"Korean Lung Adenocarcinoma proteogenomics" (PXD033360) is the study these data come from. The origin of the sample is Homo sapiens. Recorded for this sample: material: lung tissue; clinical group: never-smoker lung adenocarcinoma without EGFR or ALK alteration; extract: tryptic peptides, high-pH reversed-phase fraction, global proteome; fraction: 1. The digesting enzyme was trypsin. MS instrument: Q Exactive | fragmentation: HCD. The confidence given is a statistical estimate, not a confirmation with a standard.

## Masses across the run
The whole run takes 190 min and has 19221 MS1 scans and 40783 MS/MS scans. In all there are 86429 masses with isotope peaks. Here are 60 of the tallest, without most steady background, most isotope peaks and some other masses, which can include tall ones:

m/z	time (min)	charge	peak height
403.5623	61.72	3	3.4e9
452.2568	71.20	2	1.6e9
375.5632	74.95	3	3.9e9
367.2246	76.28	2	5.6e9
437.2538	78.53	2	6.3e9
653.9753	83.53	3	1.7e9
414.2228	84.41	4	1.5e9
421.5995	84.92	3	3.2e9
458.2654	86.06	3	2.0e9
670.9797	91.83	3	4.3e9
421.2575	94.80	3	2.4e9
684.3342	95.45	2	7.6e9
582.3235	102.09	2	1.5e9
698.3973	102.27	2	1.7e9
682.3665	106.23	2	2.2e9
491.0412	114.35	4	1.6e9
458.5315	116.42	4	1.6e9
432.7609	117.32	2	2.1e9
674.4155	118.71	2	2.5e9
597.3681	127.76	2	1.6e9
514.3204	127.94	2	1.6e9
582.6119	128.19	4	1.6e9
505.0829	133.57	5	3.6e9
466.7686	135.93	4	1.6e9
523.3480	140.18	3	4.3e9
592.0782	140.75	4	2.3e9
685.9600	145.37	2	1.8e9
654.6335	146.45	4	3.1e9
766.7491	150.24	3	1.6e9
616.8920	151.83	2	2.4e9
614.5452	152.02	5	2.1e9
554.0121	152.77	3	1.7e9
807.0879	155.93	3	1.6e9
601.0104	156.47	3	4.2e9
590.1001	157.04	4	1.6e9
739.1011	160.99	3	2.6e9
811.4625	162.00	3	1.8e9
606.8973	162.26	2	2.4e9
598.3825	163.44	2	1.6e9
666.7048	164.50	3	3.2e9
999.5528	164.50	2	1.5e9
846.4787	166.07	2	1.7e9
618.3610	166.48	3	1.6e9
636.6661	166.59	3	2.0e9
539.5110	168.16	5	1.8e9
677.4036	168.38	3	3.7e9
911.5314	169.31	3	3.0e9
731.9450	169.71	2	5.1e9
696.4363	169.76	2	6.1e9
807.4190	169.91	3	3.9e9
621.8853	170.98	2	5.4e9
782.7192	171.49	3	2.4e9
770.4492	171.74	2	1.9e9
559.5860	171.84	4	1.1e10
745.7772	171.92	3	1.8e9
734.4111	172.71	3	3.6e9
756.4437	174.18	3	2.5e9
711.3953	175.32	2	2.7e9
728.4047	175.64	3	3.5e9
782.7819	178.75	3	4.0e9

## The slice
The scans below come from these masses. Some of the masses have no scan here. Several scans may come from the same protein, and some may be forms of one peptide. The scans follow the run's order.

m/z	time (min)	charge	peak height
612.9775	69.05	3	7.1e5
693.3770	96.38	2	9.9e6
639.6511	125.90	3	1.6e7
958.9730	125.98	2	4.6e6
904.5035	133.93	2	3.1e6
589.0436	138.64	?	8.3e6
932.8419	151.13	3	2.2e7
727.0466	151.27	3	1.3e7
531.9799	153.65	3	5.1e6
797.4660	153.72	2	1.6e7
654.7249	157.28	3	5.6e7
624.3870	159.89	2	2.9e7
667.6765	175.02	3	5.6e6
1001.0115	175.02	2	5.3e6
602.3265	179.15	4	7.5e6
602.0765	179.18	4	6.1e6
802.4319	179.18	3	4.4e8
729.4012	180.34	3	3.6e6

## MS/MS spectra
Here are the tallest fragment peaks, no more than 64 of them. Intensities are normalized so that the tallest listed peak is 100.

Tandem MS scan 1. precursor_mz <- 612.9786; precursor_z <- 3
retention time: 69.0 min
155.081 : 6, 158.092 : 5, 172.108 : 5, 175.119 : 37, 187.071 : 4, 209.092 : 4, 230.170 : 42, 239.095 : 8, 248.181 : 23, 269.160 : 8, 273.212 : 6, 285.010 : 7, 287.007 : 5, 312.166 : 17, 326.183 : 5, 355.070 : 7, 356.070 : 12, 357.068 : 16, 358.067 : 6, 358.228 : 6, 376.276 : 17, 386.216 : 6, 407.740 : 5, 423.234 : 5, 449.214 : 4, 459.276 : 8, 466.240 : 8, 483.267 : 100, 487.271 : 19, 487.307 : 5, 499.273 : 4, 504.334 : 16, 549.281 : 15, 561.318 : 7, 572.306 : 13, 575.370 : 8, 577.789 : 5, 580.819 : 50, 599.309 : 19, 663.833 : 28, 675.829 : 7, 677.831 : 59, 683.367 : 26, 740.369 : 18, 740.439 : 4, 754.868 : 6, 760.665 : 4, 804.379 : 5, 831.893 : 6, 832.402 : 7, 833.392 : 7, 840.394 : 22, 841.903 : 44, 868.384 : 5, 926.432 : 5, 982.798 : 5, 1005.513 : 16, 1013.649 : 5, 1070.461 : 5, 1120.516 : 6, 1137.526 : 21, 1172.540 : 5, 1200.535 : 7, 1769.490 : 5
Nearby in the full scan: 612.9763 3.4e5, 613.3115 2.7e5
Ion assignments:
- internal-PG, 155.081
- y1-NH3, 158.092
- y1, 175.119
- internal-GE, 187.071
- intact tag, 230.170
- a1, 273.212
- y3-NH3, 312.166
- b2, 358.228
- y4, 386.216
- a3, 459.276
- y5-NH3, 466.240
- y5, 483.267
- b3, 487.271
- b9^2, 549.281
- b10^2, 577.789
- y14^2, 675.829
- b12^2, 677.831
- b5-NH3, 683.367
- y8, 740.369
- b14^2, 754.868
- y10, 926.432
- y12, 1137.526
Potential peptides:
* [+229.1629]-AGEGRPNGEGAEPGPGR | secure
From: Zinc finger protein 219 (ZNF219, Q9P2Y4)

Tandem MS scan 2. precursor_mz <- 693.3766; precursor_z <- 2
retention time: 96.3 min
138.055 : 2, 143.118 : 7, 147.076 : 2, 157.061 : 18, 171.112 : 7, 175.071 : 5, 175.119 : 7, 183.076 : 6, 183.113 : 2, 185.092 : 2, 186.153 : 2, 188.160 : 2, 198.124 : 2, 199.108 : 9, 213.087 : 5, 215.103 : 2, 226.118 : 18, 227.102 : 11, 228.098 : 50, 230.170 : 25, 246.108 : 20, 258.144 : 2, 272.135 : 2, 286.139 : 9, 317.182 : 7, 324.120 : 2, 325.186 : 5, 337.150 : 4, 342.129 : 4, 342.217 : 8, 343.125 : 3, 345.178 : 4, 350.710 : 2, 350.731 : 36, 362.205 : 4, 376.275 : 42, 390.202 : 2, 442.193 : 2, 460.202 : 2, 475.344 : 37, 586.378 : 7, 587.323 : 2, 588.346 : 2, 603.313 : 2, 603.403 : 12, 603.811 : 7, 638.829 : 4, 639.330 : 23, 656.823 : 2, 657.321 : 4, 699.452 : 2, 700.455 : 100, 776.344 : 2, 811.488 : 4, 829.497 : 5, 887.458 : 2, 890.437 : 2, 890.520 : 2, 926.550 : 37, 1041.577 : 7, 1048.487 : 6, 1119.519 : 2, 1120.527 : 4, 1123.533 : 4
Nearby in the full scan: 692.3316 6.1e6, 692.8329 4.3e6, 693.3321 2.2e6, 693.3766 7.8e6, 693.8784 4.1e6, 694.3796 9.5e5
Ion assignments:
- internal-AV-CO, 143.118
- a2, 147.076
- b2-H2O, 157.061
- internal-AV, 171.112
- b2, 175.071
- internal-DP-CO, 185.092
- internal-PQ-CO, 198.124
- internal-PE-CO, 199.108
- internal-DP, 213.087
- internal-VD, 215.103
- internal-PQ, 226.118
- internal-PE, 227.102
- b3-H2O, 228.098
- intact tag, 230.170
- b3, 246.108
- internal-SAV, 258.144
- internal-AVD, 286.139
- a4, 317.182
- internal-DPE-H2O, 324.120
- internal-PQV, 325.186
- internal-DPE, 342.129
- b4, 345.178
- y1, 376.275
- b5-H2O, 442.193
- b5, 460.202
- y2, 475.344
- y3-NH3, 586.378
- y3, 603.403
- y4, 700.455
- y5-H2O, 811.488
- y5, 829.497
- y6, 926.550
- y7, 1041.577
Potential peptides:
* SSAVDPEPQVK[+229.1629] | secure
From: Heterochromatin protein 1-binding protein 3 (HP1BP3, Q5SSJ5)

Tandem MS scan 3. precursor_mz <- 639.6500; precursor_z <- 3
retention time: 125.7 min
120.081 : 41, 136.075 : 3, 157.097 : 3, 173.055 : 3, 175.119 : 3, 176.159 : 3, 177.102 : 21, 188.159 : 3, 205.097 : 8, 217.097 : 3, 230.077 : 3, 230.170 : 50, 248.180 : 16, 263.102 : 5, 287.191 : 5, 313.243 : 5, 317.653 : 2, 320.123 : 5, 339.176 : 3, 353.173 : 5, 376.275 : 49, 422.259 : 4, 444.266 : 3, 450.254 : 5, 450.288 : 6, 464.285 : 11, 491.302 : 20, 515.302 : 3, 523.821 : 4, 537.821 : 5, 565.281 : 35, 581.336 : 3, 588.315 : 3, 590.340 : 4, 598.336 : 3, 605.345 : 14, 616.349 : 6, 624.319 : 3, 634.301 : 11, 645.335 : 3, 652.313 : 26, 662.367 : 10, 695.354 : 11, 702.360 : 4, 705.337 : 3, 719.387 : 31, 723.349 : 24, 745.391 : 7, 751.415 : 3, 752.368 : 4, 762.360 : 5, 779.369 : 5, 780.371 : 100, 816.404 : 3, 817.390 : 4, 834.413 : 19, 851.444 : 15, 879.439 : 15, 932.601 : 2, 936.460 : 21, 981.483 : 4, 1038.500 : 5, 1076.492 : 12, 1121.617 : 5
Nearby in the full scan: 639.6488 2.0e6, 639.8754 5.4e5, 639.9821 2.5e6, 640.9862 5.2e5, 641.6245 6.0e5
Ion assignments:
- imm. F, 120.081
- imm. Y, 136.075
- internal-GV, 157.097
- internal-DG, 173.055
- internal-GF-CO, 177.102
- internal-GF, 205.097
- internal-ND, 230.077
- intact tag, 230.170
- internal-FD, 263.102
- b1, 287.191
- internal-GFD, 320.123
- y1, 376.275
- a2, 422.259
- b2, 450.254
- y2, 491.302
- b3, 565.281
- y3-NH3, 588.315
- y3, 605.345
- y11-H2O^2, 624.319
- b4-H2O, 634.301
- y4-NH3, 645.335
- b4, 652.313
- y4, 662.367
- a5, 695.354
- y5-NH3, 702.360
- b5-H2O, 705.337
- y5, 719.387
- b5, 723.349
- b6-H2O, 762.360
- b6, 780.371
- y6-H2O, 816.404
- y6-NH3, 817.390
- y6, 834.413
- a7, 851.444
- b7, 879.439
- b8, 936.460
- y7, 981.483
- y8, 1038.500
Potential peptides:
* [+229.1629]-GYDSAGVGFDGGNDK[+229.1629] | secure
From: Glutamine--fructose-6-phosphate aminotransferase [isomerizing] 1 (GFPT1, Q06210)

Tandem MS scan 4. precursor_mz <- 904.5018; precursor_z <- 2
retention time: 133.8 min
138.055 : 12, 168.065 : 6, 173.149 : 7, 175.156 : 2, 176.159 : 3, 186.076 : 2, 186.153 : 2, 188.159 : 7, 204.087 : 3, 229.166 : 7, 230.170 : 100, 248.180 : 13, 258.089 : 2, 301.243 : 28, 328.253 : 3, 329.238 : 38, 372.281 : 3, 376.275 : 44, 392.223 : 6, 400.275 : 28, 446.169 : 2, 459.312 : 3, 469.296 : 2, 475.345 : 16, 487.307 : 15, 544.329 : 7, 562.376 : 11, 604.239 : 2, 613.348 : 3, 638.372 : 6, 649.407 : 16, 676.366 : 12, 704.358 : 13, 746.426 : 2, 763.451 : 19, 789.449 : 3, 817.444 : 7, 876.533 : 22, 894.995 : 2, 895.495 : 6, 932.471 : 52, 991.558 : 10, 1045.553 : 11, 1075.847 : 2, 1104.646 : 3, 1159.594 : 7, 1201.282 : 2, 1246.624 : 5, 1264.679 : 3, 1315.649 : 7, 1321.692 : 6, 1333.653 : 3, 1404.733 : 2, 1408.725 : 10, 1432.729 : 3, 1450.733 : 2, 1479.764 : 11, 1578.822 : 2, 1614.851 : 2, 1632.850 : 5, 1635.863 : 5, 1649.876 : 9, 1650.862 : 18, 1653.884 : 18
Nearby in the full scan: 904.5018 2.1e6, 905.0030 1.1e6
Ion assignments:
- intact tag, 230.170
- a1, 301.243
- b1, 329.238
- a2, 372.281
- y1, 376.275
- b2, 400.275
- internal-GC[+57.0215]LD, 446.169
- a3, 459.312
- b3-H2O, 469.296
- y2, 475.345
- b3, 487.307
- b4, 544.329
- y3, 562.376
- y4, 649.407
- a5, 676.366
- b5, 704.358
- y5-NH3, 746.426
- y5, 763.451
- a6, 789.449
- b6, 817.444
- y6, 876.533
- prec-H2O^2, 895.495
- b7, 932.471
- y7, 991.558
- b8, 1045.553
- y8, 1104.646
- b9, 1159.594
- b10, 1246.624
- y9, 1264.679
- b11-H2O, 1315.649
- y10, 1321.692
- b11, 1333.653
- a12, 1404.733
- y11, 1408.725
- b12, 1432.729
- y12, 1479.764
Potential peptides:
* [+229.1629]-VASGC[+57.0215]LDINSSVK[+229.1629] | secure
From: Propionyl-CoA carboxylase beta chain, mitochondrial (PCCB, P05166)

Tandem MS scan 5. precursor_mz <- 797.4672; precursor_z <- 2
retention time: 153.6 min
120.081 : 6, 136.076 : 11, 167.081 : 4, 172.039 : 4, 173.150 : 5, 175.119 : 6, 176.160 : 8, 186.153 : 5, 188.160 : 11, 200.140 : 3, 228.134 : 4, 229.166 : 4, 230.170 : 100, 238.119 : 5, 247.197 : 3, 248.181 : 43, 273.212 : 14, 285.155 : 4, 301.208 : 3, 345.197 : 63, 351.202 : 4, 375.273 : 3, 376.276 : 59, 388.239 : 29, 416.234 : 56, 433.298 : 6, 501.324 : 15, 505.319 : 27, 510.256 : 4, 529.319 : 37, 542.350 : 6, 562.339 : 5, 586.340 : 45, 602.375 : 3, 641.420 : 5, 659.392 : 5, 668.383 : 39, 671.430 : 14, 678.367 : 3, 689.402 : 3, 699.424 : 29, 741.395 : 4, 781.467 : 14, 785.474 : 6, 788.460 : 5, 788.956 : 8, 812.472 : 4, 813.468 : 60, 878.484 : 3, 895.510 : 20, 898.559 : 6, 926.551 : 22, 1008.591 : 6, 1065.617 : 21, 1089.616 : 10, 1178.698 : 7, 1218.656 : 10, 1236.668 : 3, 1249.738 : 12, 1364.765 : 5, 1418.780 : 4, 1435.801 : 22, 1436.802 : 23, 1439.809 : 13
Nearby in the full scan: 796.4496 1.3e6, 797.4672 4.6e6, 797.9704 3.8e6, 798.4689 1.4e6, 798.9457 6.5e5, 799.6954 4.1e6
Ion assignments:
- imm. Y, 136.076
- internal-LN-CO, 200.140
- internal-LN, 228.134
- intact tag, 230.170
- internal-GLN, 285.155
- b1, 345.197
- y1, 376.276
- a2, 388.239
- b2, 416.234
- a3, 501.324
- y2, 505.319
- b3, 529.319
- b4, 586.340
- y3, 668.383
- a5, 671.430
- b5, 699.424
- y4, 781.467
- a6, 785.474
- prec-H2O^2, 788.460
- prec-NH3^2, 788.956
- b6, 813.468
- y5-NH3, 878.484
- y5, 895.510
- a7, 898.559
- b7, 926.551
- y6, 1008.591
- y7, 1065.617
- b8, 1089.616
- y8, 1178.698
- b9, 1218.656
- y9, 1249.738
Potential peptides:
* [+229.1629]-DALGLNIYEK[+229.1629] | secure
From: Ezrin (EZR, P15311)

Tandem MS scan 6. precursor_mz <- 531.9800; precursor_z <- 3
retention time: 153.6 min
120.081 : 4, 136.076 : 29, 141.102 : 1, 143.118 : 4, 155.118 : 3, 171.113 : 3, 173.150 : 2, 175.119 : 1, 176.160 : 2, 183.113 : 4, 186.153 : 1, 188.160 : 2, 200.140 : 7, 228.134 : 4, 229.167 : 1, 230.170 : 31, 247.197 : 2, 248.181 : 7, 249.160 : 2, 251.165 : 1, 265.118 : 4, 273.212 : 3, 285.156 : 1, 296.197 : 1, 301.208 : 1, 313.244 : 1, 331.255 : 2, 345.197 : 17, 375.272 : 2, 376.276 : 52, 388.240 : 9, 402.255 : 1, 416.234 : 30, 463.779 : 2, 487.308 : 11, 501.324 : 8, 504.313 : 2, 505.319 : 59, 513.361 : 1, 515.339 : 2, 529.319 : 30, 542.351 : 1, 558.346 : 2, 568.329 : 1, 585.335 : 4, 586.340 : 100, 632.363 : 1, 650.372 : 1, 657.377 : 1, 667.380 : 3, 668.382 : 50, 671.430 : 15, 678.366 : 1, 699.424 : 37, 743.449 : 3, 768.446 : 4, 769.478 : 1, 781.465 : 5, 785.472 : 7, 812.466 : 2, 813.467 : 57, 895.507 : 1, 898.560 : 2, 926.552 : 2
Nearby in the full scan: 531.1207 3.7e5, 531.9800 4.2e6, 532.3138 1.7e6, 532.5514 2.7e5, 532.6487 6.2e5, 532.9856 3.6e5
Same neutral mass as scan 5, in a different charge state and at about the same time. Shared peaks include that scan's b5, b6, b7, y1, y2, y3, y4 and y5.
Ion assignments:
- imm. Y, 136.076
- internal-LG-CO, 143.118
- internal-LG, 171.113
- internal-LN-CO, 200.140
- internal-LN, 228.134
- intact tag, 230.170
- internal-GLN, 285.156
- b1, 345.197
- y1, 376.276
- a2, 388.240
- b2, 416.234
- y2-H2O, 487.308
- a3, 501.324
- y2, 505.319
- b3, 529.319
- a4, 558.346
- b4-H2O, 568.329
- b4, 586.340
- y3-H2O, 650.372
- y3, 668.382
- a5, 671.430
- b5, 699.424
- y4, 781.465
- a6, 785.472
- b6, 813.467
- y5, 895.507
- a7, 898.560
- b7, 926.552
Potential peptides:
* [+229.1629]-DALGLNIYEK[+229.1629] | secure
From: Ezrin (EZR, P15311)

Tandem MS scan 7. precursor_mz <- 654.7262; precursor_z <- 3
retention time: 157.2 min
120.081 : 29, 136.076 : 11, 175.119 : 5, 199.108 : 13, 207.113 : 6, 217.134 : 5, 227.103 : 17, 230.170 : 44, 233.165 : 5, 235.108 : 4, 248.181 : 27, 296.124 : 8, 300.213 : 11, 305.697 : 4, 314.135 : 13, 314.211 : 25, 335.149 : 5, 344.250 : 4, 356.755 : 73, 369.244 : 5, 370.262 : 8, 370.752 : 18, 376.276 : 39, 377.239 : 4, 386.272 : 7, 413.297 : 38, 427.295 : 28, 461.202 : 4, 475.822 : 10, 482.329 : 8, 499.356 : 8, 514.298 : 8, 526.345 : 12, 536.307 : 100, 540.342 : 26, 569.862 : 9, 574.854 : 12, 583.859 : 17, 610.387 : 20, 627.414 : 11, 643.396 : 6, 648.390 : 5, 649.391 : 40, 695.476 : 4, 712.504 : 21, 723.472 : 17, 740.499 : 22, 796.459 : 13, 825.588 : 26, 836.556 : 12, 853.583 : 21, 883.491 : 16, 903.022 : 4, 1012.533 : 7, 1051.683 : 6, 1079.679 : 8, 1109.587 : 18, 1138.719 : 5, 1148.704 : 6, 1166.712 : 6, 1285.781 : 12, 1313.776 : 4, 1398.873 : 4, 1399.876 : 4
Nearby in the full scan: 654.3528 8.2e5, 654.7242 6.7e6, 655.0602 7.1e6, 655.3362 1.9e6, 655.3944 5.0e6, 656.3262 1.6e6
Ion assignments:
- imm. F, 120.081
- internal-PE-CO, 199.108
- internal-SF-CO, 207.113
- internal-PE, 227.103
- intact tag, 230.170
- internal-SF, 235.108
- internal-PES-H2O, 296.124
- b3-NH3^2, 305.697
- internal-PES, 314.135
- b3^2, 314.211
- b4^2, 370.752
- y1, 376.276
- b1, 386.272
- b5^2, 427.295
- internal-PESF, 461.202
- b6^2, 475.822
- b2-NH3, 482.329
- b2, 499.356
- y2, 536.307
- b7^2, 540.342
- b8-H2O^2, 574.854
- b8^2, 583.859
- b3-NH3, 610.387
- b3, 627.414
- b9-H2O^2, 648.390
- y3, 649.391
- a4, 712.504
- b4-NH3, 723.472
- b4, 740.499
- y4, 796.459
- a5, 825.588
- b5-NH3, 836.556
- b5, 853.583
- y5, 883.491
- y6, 1012.533
- a7, 1051.683
- b7, 1079.679
- y7, 1109.587
- a8, 1138.719
- b8-H2O, 1148.704
- b8, 1166.712
- a9, 1285.781
- b9, 1313.776
Potential peptides:
* [+229.1629]-RLQLLPESFIC[+57.0215]K[+229.1629] | secure
From: F-box only protein 7 (FBXO7, Q9Y3I1)

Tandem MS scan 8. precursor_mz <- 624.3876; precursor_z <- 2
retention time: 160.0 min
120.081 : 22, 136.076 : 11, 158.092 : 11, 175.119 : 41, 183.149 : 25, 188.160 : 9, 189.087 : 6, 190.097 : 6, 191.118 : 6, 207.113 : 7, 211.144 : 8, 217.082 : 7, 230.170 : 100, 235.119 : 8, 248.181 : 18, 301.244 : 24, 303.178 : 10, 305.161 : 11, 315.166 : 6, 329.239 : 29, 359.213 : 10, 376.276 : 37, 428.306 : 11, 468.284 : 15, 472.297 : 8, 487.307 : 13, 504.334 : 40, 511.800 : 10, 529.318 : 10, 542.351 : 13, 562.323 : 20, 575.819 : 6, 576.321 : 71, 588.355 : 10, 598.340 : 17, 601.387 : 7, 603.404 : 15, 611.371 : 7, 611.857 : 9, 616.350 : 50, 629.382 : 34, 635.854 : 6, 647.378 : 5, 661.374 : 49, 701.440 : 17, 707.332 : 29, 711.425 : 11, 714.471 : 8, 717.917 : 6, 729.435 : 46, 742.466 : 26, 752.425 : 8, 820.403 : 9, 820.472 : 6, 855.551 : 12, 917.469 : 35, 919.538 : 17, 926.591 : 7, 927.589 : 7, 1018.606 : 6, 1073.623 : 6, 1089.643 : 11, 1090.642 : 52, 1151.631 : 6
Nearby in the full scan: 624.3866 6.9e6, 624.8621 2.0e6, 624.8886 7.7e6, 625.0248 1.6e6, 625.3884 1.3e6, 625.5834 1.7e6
Ion assignments:
- imm. F, 120.081
- y1-NH3, 158.092
- y1, 175.119
- intact tag, 230.170
- a1, 301.244
- y2-NH3, 305.161
- internal-NSI, 315.166
- b1, 329.239
- b2, 428.306
- b3, 542.351
- a4, 601.387
- b4-H2O, 611.371
- b4, 629.382
- a5, 714.471
- b5, 742.466
- y7, 820.472
- b6, 855.551
- y8, 919.538
- b7, 926.591
- b7 iso1, 927.589
Potential peptides:
* [+229.1629]-VVNSILAFR | secure
From: Aminoacylase-1 (ACY1, Q03154)

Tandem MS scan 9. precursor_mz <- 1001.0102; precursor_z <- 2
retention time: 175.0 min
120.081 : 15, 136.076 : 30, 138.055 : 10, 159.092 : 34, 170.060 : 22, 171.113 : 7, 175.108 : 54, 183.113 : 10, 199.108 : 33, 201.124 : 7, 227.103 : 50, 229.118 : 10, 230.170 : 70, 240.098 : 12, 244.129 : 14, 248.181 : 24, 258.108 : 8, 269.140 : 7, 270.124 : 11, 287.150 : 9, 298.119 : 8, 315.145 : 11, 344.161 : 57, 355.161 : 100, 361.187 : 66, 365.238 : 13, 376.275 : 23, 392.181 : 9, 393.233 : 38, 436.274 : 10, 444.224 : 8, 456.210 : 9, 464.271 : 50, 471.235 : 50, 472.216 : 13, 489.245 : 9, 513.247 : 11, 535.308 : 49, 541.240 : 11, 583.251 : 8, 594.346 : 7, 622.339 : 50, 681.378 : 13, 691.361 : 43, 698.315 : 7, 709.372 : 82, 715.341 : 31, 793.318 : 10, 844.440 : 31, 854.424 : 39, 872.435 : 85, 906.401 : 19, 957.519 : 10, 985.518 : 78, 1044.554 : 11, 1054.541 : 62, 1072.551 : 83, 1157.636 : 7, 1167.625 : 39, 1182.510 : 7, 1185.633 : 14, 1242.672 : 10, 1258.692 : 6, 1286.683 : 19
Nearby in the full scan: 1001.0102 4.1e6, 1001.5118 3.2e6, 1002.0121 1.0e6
Ion assignments:
- imm. Y, 136.076
- imm. W, 159.092
- internal-TP-CO, 171.113
- internal-LS-H2O, 183.113
- internal-TP, 199.108
- internal-LS, 201.124
- internal-PE, 227.103
- intact tag, 230.170
- internal-EQ-H2O, 240.098
- internal-EQ, 258.108
- internal-QW-CO, 287.150
- internal-QW, 315.145
- internal-PEQ, 355.161
- a1, 365.238
- b1, 393.233
- a2, 436.274
- internal-TPEQ, 456.210
- b2, 464.271
- b3, 535.308
- internal-PEQW, 541.240
- a4, 594.346
- b4, 622.339
- a5, 681.378
- b5-H2O, 691.361
- b5, 709.372
- a6, 844.440
- b6-H2O, 854.424
- b6, 872.435
- a7, 957.519
- b7, 985.518
- a8, 1044.554
- b8-H2O, 1054.541
- b8, 1072.551
- a9, 1157.636
- b9-H2O, 1167.625
- b9, 1185.633
- a10, 1258.692
- b10, 1286.683
Potential peptides:
* [+229.1629]-YAASSYLSLTPEQWR | probable
From: Immunoglobulin lambda-like polypeptide 1 (IGLL1, P15814)

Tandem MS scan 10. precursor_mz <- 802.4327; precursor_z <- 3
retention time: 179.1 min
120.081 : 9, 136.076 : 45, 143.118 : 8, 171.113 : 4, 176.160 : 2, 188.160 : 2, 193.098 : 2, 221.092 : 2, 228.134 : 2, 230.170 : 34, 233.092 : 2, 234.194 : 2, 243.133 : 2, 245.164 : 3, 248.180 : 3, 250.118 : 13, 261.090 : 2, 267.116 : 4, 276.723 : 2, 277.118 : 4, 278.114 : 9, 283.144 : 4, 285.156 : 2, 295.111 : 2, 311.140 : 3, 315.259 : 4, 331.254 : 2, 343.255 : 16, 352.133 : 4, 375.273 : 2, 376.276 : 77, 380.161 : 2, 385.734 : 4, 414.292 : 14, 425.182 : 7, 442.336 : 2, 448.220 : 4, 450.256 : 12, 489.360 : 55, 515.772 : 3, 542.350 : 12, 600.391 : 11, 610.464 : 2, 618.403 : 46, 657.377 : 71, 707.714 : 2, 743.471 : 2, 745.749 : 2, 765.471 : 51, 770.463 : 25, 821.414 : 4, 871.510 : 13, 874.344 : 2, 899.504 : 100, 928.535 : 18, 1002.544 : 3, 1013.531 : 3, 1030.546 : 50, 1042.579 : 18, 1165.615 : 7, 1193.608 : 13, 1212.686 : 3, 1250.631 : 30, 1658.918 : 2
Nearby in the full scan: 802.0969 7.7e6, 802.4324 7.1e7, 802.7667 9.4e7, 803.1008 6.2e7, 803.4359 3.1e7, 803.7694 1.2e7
Ion assignments:
- imm. F, 120.081
- imm. Y, 136.076
- internal-GI-CO, 143.118
- internal-GI, 171.113
- internal-YG-CO, 193.098
- internal-YG, 221.092
- internal-IN, 228.134
- intact tag, 230.170
- internal-LE, 243.133
- internal-NY-CO, 250.118
- internal-EM, 261.090
- internal-MY-CO, 267.116
- internal-FE, 277.118
- internal-NY, 278.114
- internal-YF-CO, 283.144
- internal-GIN, 285.156
- internal-MY, 295.111
- internal-YF, 311.140
- a1, 315.259
- b1, 343.255
- internal-MYG, 352.133
- y1, 376.276
- b2, 414.292
- internal-NYF, 425.182
- internal-YGIN, 448.220
- y2, 489.360
- b3, 542.350
- y3-H2O, 600.391
- y3, 618.403
- b4, 657.377
- y4, 765.471
- b5, 770.463
- a6, 871.510
- b6, 899.504
- y5, 928.535
- a7, 1002.544
- b7, 1030.546
- y6, 1042.579
- a8, 1165.615
- b8, 1193.608
- y8, 1212.686
- b9, 1250.631
Potential peptides:
* [+229.1629]-IAQDLEMYGINYFEIK[+229.1629] | secure
From: Ezrin (EZR, P15311)

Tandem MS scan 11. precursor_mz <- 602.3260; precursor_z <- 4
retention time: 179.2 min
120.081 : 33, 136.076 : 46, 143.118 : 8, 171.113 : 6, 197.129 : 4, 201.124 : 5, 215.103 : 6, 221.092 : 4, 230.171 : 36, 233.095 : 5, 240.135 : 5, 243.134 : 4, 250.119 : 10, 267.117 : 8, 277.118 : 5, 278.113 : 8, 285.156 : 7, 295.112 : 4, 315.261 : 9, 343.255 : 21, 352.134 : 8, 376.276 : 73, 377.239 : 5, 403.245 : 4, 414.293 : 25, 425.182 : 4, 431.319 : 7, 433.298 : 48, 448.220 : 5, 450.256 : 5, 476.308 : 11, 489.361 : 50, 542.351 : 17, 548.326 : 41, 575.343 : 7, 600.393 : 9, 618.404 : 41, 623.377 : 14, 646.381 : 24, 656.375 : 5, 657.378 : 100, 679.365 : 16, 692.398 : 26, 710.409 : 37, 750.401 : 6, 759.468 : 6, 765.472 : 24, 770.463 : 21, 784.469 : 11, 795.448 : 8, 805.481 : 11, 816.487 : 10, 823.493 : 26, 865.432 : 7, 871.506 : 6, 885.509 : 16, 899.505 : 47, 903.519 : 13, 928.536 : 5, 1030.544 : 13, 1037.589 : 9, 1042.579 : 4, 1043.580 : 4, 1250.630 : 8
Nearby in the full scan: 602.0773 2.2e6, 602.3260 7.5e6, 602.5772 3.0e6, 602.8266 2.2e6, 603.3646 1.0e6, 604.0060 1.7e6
Ion assignments:
- imm. F, 120.081
- imm. Y, 136.076
- internal-GI-CO, 143.118
- internal-GI, 171.113
- internal-YG, 221.092
- intact tag, 230.171
- internal-LE, 243.134
- internal-NY-CO, 250.119
- internal-MY-CO, 267.117
- internal-FE, 277.118
- internal-NY, 278.113
- internal-GIN, 285.156
- internal-MY, 295.112
- a1, 315.261
- b1, 343.255
- internal-MYG, 352.134
- y1, 376.276
- b2, 414.293
- internal-NYF, 425.182
- internal-YGIN, 448.220
- y2, 489.361
- b3, 542.351
- y3-H2O, 600.393
- y3, 618.404
- b4, 657.378
- y4, 765.472
- b5, 770.463
- a6, 871.506
- b6, 899.505
- y5, 928.536
- b7, 1030.544
- y6, 1042.579
- y6 iso1, 1043.580
- b9, 1250.630
Potential peptides:
* [+229.1629]-IAQDLEMYGINYFEIK[+229.1629] isolated at M+1 | secure
From: Ezrin (EZR, P15311)

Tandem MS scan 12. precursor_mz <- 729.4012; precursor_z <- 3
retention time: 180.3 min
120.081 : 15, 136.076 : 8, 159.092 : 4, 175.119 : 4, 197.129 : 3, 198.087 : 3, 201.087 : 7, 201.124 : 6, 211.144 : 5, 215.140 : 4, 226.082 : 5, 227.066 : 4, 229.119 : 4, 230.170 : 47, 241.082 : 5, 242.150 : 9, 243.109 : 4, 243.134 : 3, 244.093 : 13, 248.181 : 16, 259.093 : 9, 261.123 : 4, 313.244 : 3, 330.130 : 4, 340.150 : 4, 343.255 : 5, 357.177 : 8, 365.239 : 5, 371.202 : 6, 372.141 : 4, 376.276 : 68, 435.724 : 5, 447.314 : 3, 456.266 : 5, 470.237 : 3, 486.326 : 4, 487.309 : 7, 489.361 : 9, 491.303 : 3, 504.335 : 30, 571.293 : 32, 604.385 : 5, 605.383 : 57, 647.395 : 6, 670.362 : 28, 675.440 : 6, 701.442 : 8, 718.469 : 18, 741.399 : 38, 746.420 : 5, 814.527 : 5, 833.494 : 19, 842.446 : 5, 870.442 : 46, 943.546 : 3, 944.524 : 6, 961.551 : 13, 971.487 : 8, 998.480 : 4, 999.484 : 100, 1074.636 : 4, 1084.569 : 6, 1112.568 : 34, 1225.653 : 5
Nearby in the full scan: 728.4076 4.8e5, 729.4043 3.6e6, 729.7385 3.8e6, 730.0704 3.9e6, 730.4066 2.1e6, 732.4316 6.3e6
Ion assignments:
- internal-IT-H2O, 197.129
- internal-AE, 201.087
- internal-DI-CO, 201.124
- internal-IT, 215.140
- internal-DI, 229.119
- intact tag, 230.170
- internal-EE-H2O, 241.082
- internal-IQ, 242.150
- internal-EL, 243.134
- internal-QD, 244.093
- internal-EE, 259.093
- internal-AEE, 330.130
- internal-IQD, 357.177
- y1, 376.276
- b2, 456.266
- y2-H2O, 486.326
- y2-NH3, 487.309
- y2, 504.335
- b3, 571.293
- y3, 605.383
- b4, 670.362
- y4-NH3, 701.442
- y4, 718.469
- b5, 741.399
- y5, 833.494
- a6, 842.446
- b6, 870.442
- y6-H2O, 943.546
- y6-NH3, 944.524
- y6, 961.551
- a7, 971.487
- b7, 999.484
- y7, 1074.636
- a8, 1084.569
- b8, 1112.568
- b9, 1225.653
Potential peptides:
* [+229.1629]-PEDVAEELIQDITQK[+229.1629] | secure
From: Ezrin (EZR, P15311)

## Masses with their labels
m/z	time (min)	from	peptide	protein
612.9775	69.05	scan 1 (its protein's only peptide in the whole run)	[+229.1629]-AGEGRPNGEGAEPGPGR	ZNF219 (rests on one peptide)
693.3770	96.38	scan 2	SSAVDPEPQVK[+229.1629]	HP1BP3
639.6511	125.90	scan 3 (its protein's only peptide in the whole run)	[+229.1629]-GYDSAGVGFDGGNDK[+229.1629]	GFPT1 (rests on one peptide)
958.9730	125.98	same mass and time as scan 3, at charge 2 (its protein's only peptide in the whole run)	[+229.1629]-GYDSAGVGFDGGNDK[+229.1629]	GFPT1 (rests on one peptide)
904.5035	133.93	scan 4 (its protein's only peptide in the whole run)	[+229.1629]-VASGC[+57.0215]LDINSSVK[+229.1629]	PCCB (rests on one peptide)
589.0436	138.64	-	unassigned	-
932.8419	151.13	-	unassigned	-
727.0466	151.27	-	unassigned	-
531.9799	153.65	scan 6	[+229.1629]-DALGLNIYEK[+229.1629]	EZR
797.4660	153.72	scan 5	[+229.1629]-DALGLNIYEK[+229.1629]	EZR
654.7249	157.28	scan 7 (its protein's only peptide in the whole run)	[+229.1629]-RLQLLPESFIC[+57.0215]K[+229.1629]	FBXO7 (rests on one peptide)
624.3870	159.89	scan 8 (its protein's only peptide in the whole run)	[+229.1629]-VVNSILAFR	ACY1 (rests on one peptide)
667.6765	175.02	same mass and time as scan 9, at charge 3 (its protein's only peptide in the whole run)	[+229.1629]-YAASSYLSLTPEQWR	IGLL1 (rests on one peptide)
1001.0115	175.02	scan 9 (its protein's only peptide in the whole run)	[+229.1629]-YAASSYLSLTPEQWR	IGLL1 (rests on one peptide)
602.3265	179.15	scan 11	[+229.1629]-IAQDLEMYGINYFEIK[+229.1629] isolated at M+1	EZR
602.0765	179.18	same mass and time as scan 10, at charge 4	[+229.1629]-IAQDLEMYGINYFEIK[+229.1629]	EZR
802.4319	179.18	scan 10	[+229.1629]-IAQDLEMYGINYFEIK[+229.1629]	EZR
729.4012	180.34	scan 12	[+229.1629]-PEDVAEELIQDITQK[+229.1629]	EZR

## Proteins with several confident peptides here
- Scans 5, 6, 10, 11 and 12: 3 peptides of Ezrin (EZR, P15311). These scans cover residues 86-100, 194-209 and 221-230 of its 586 residues.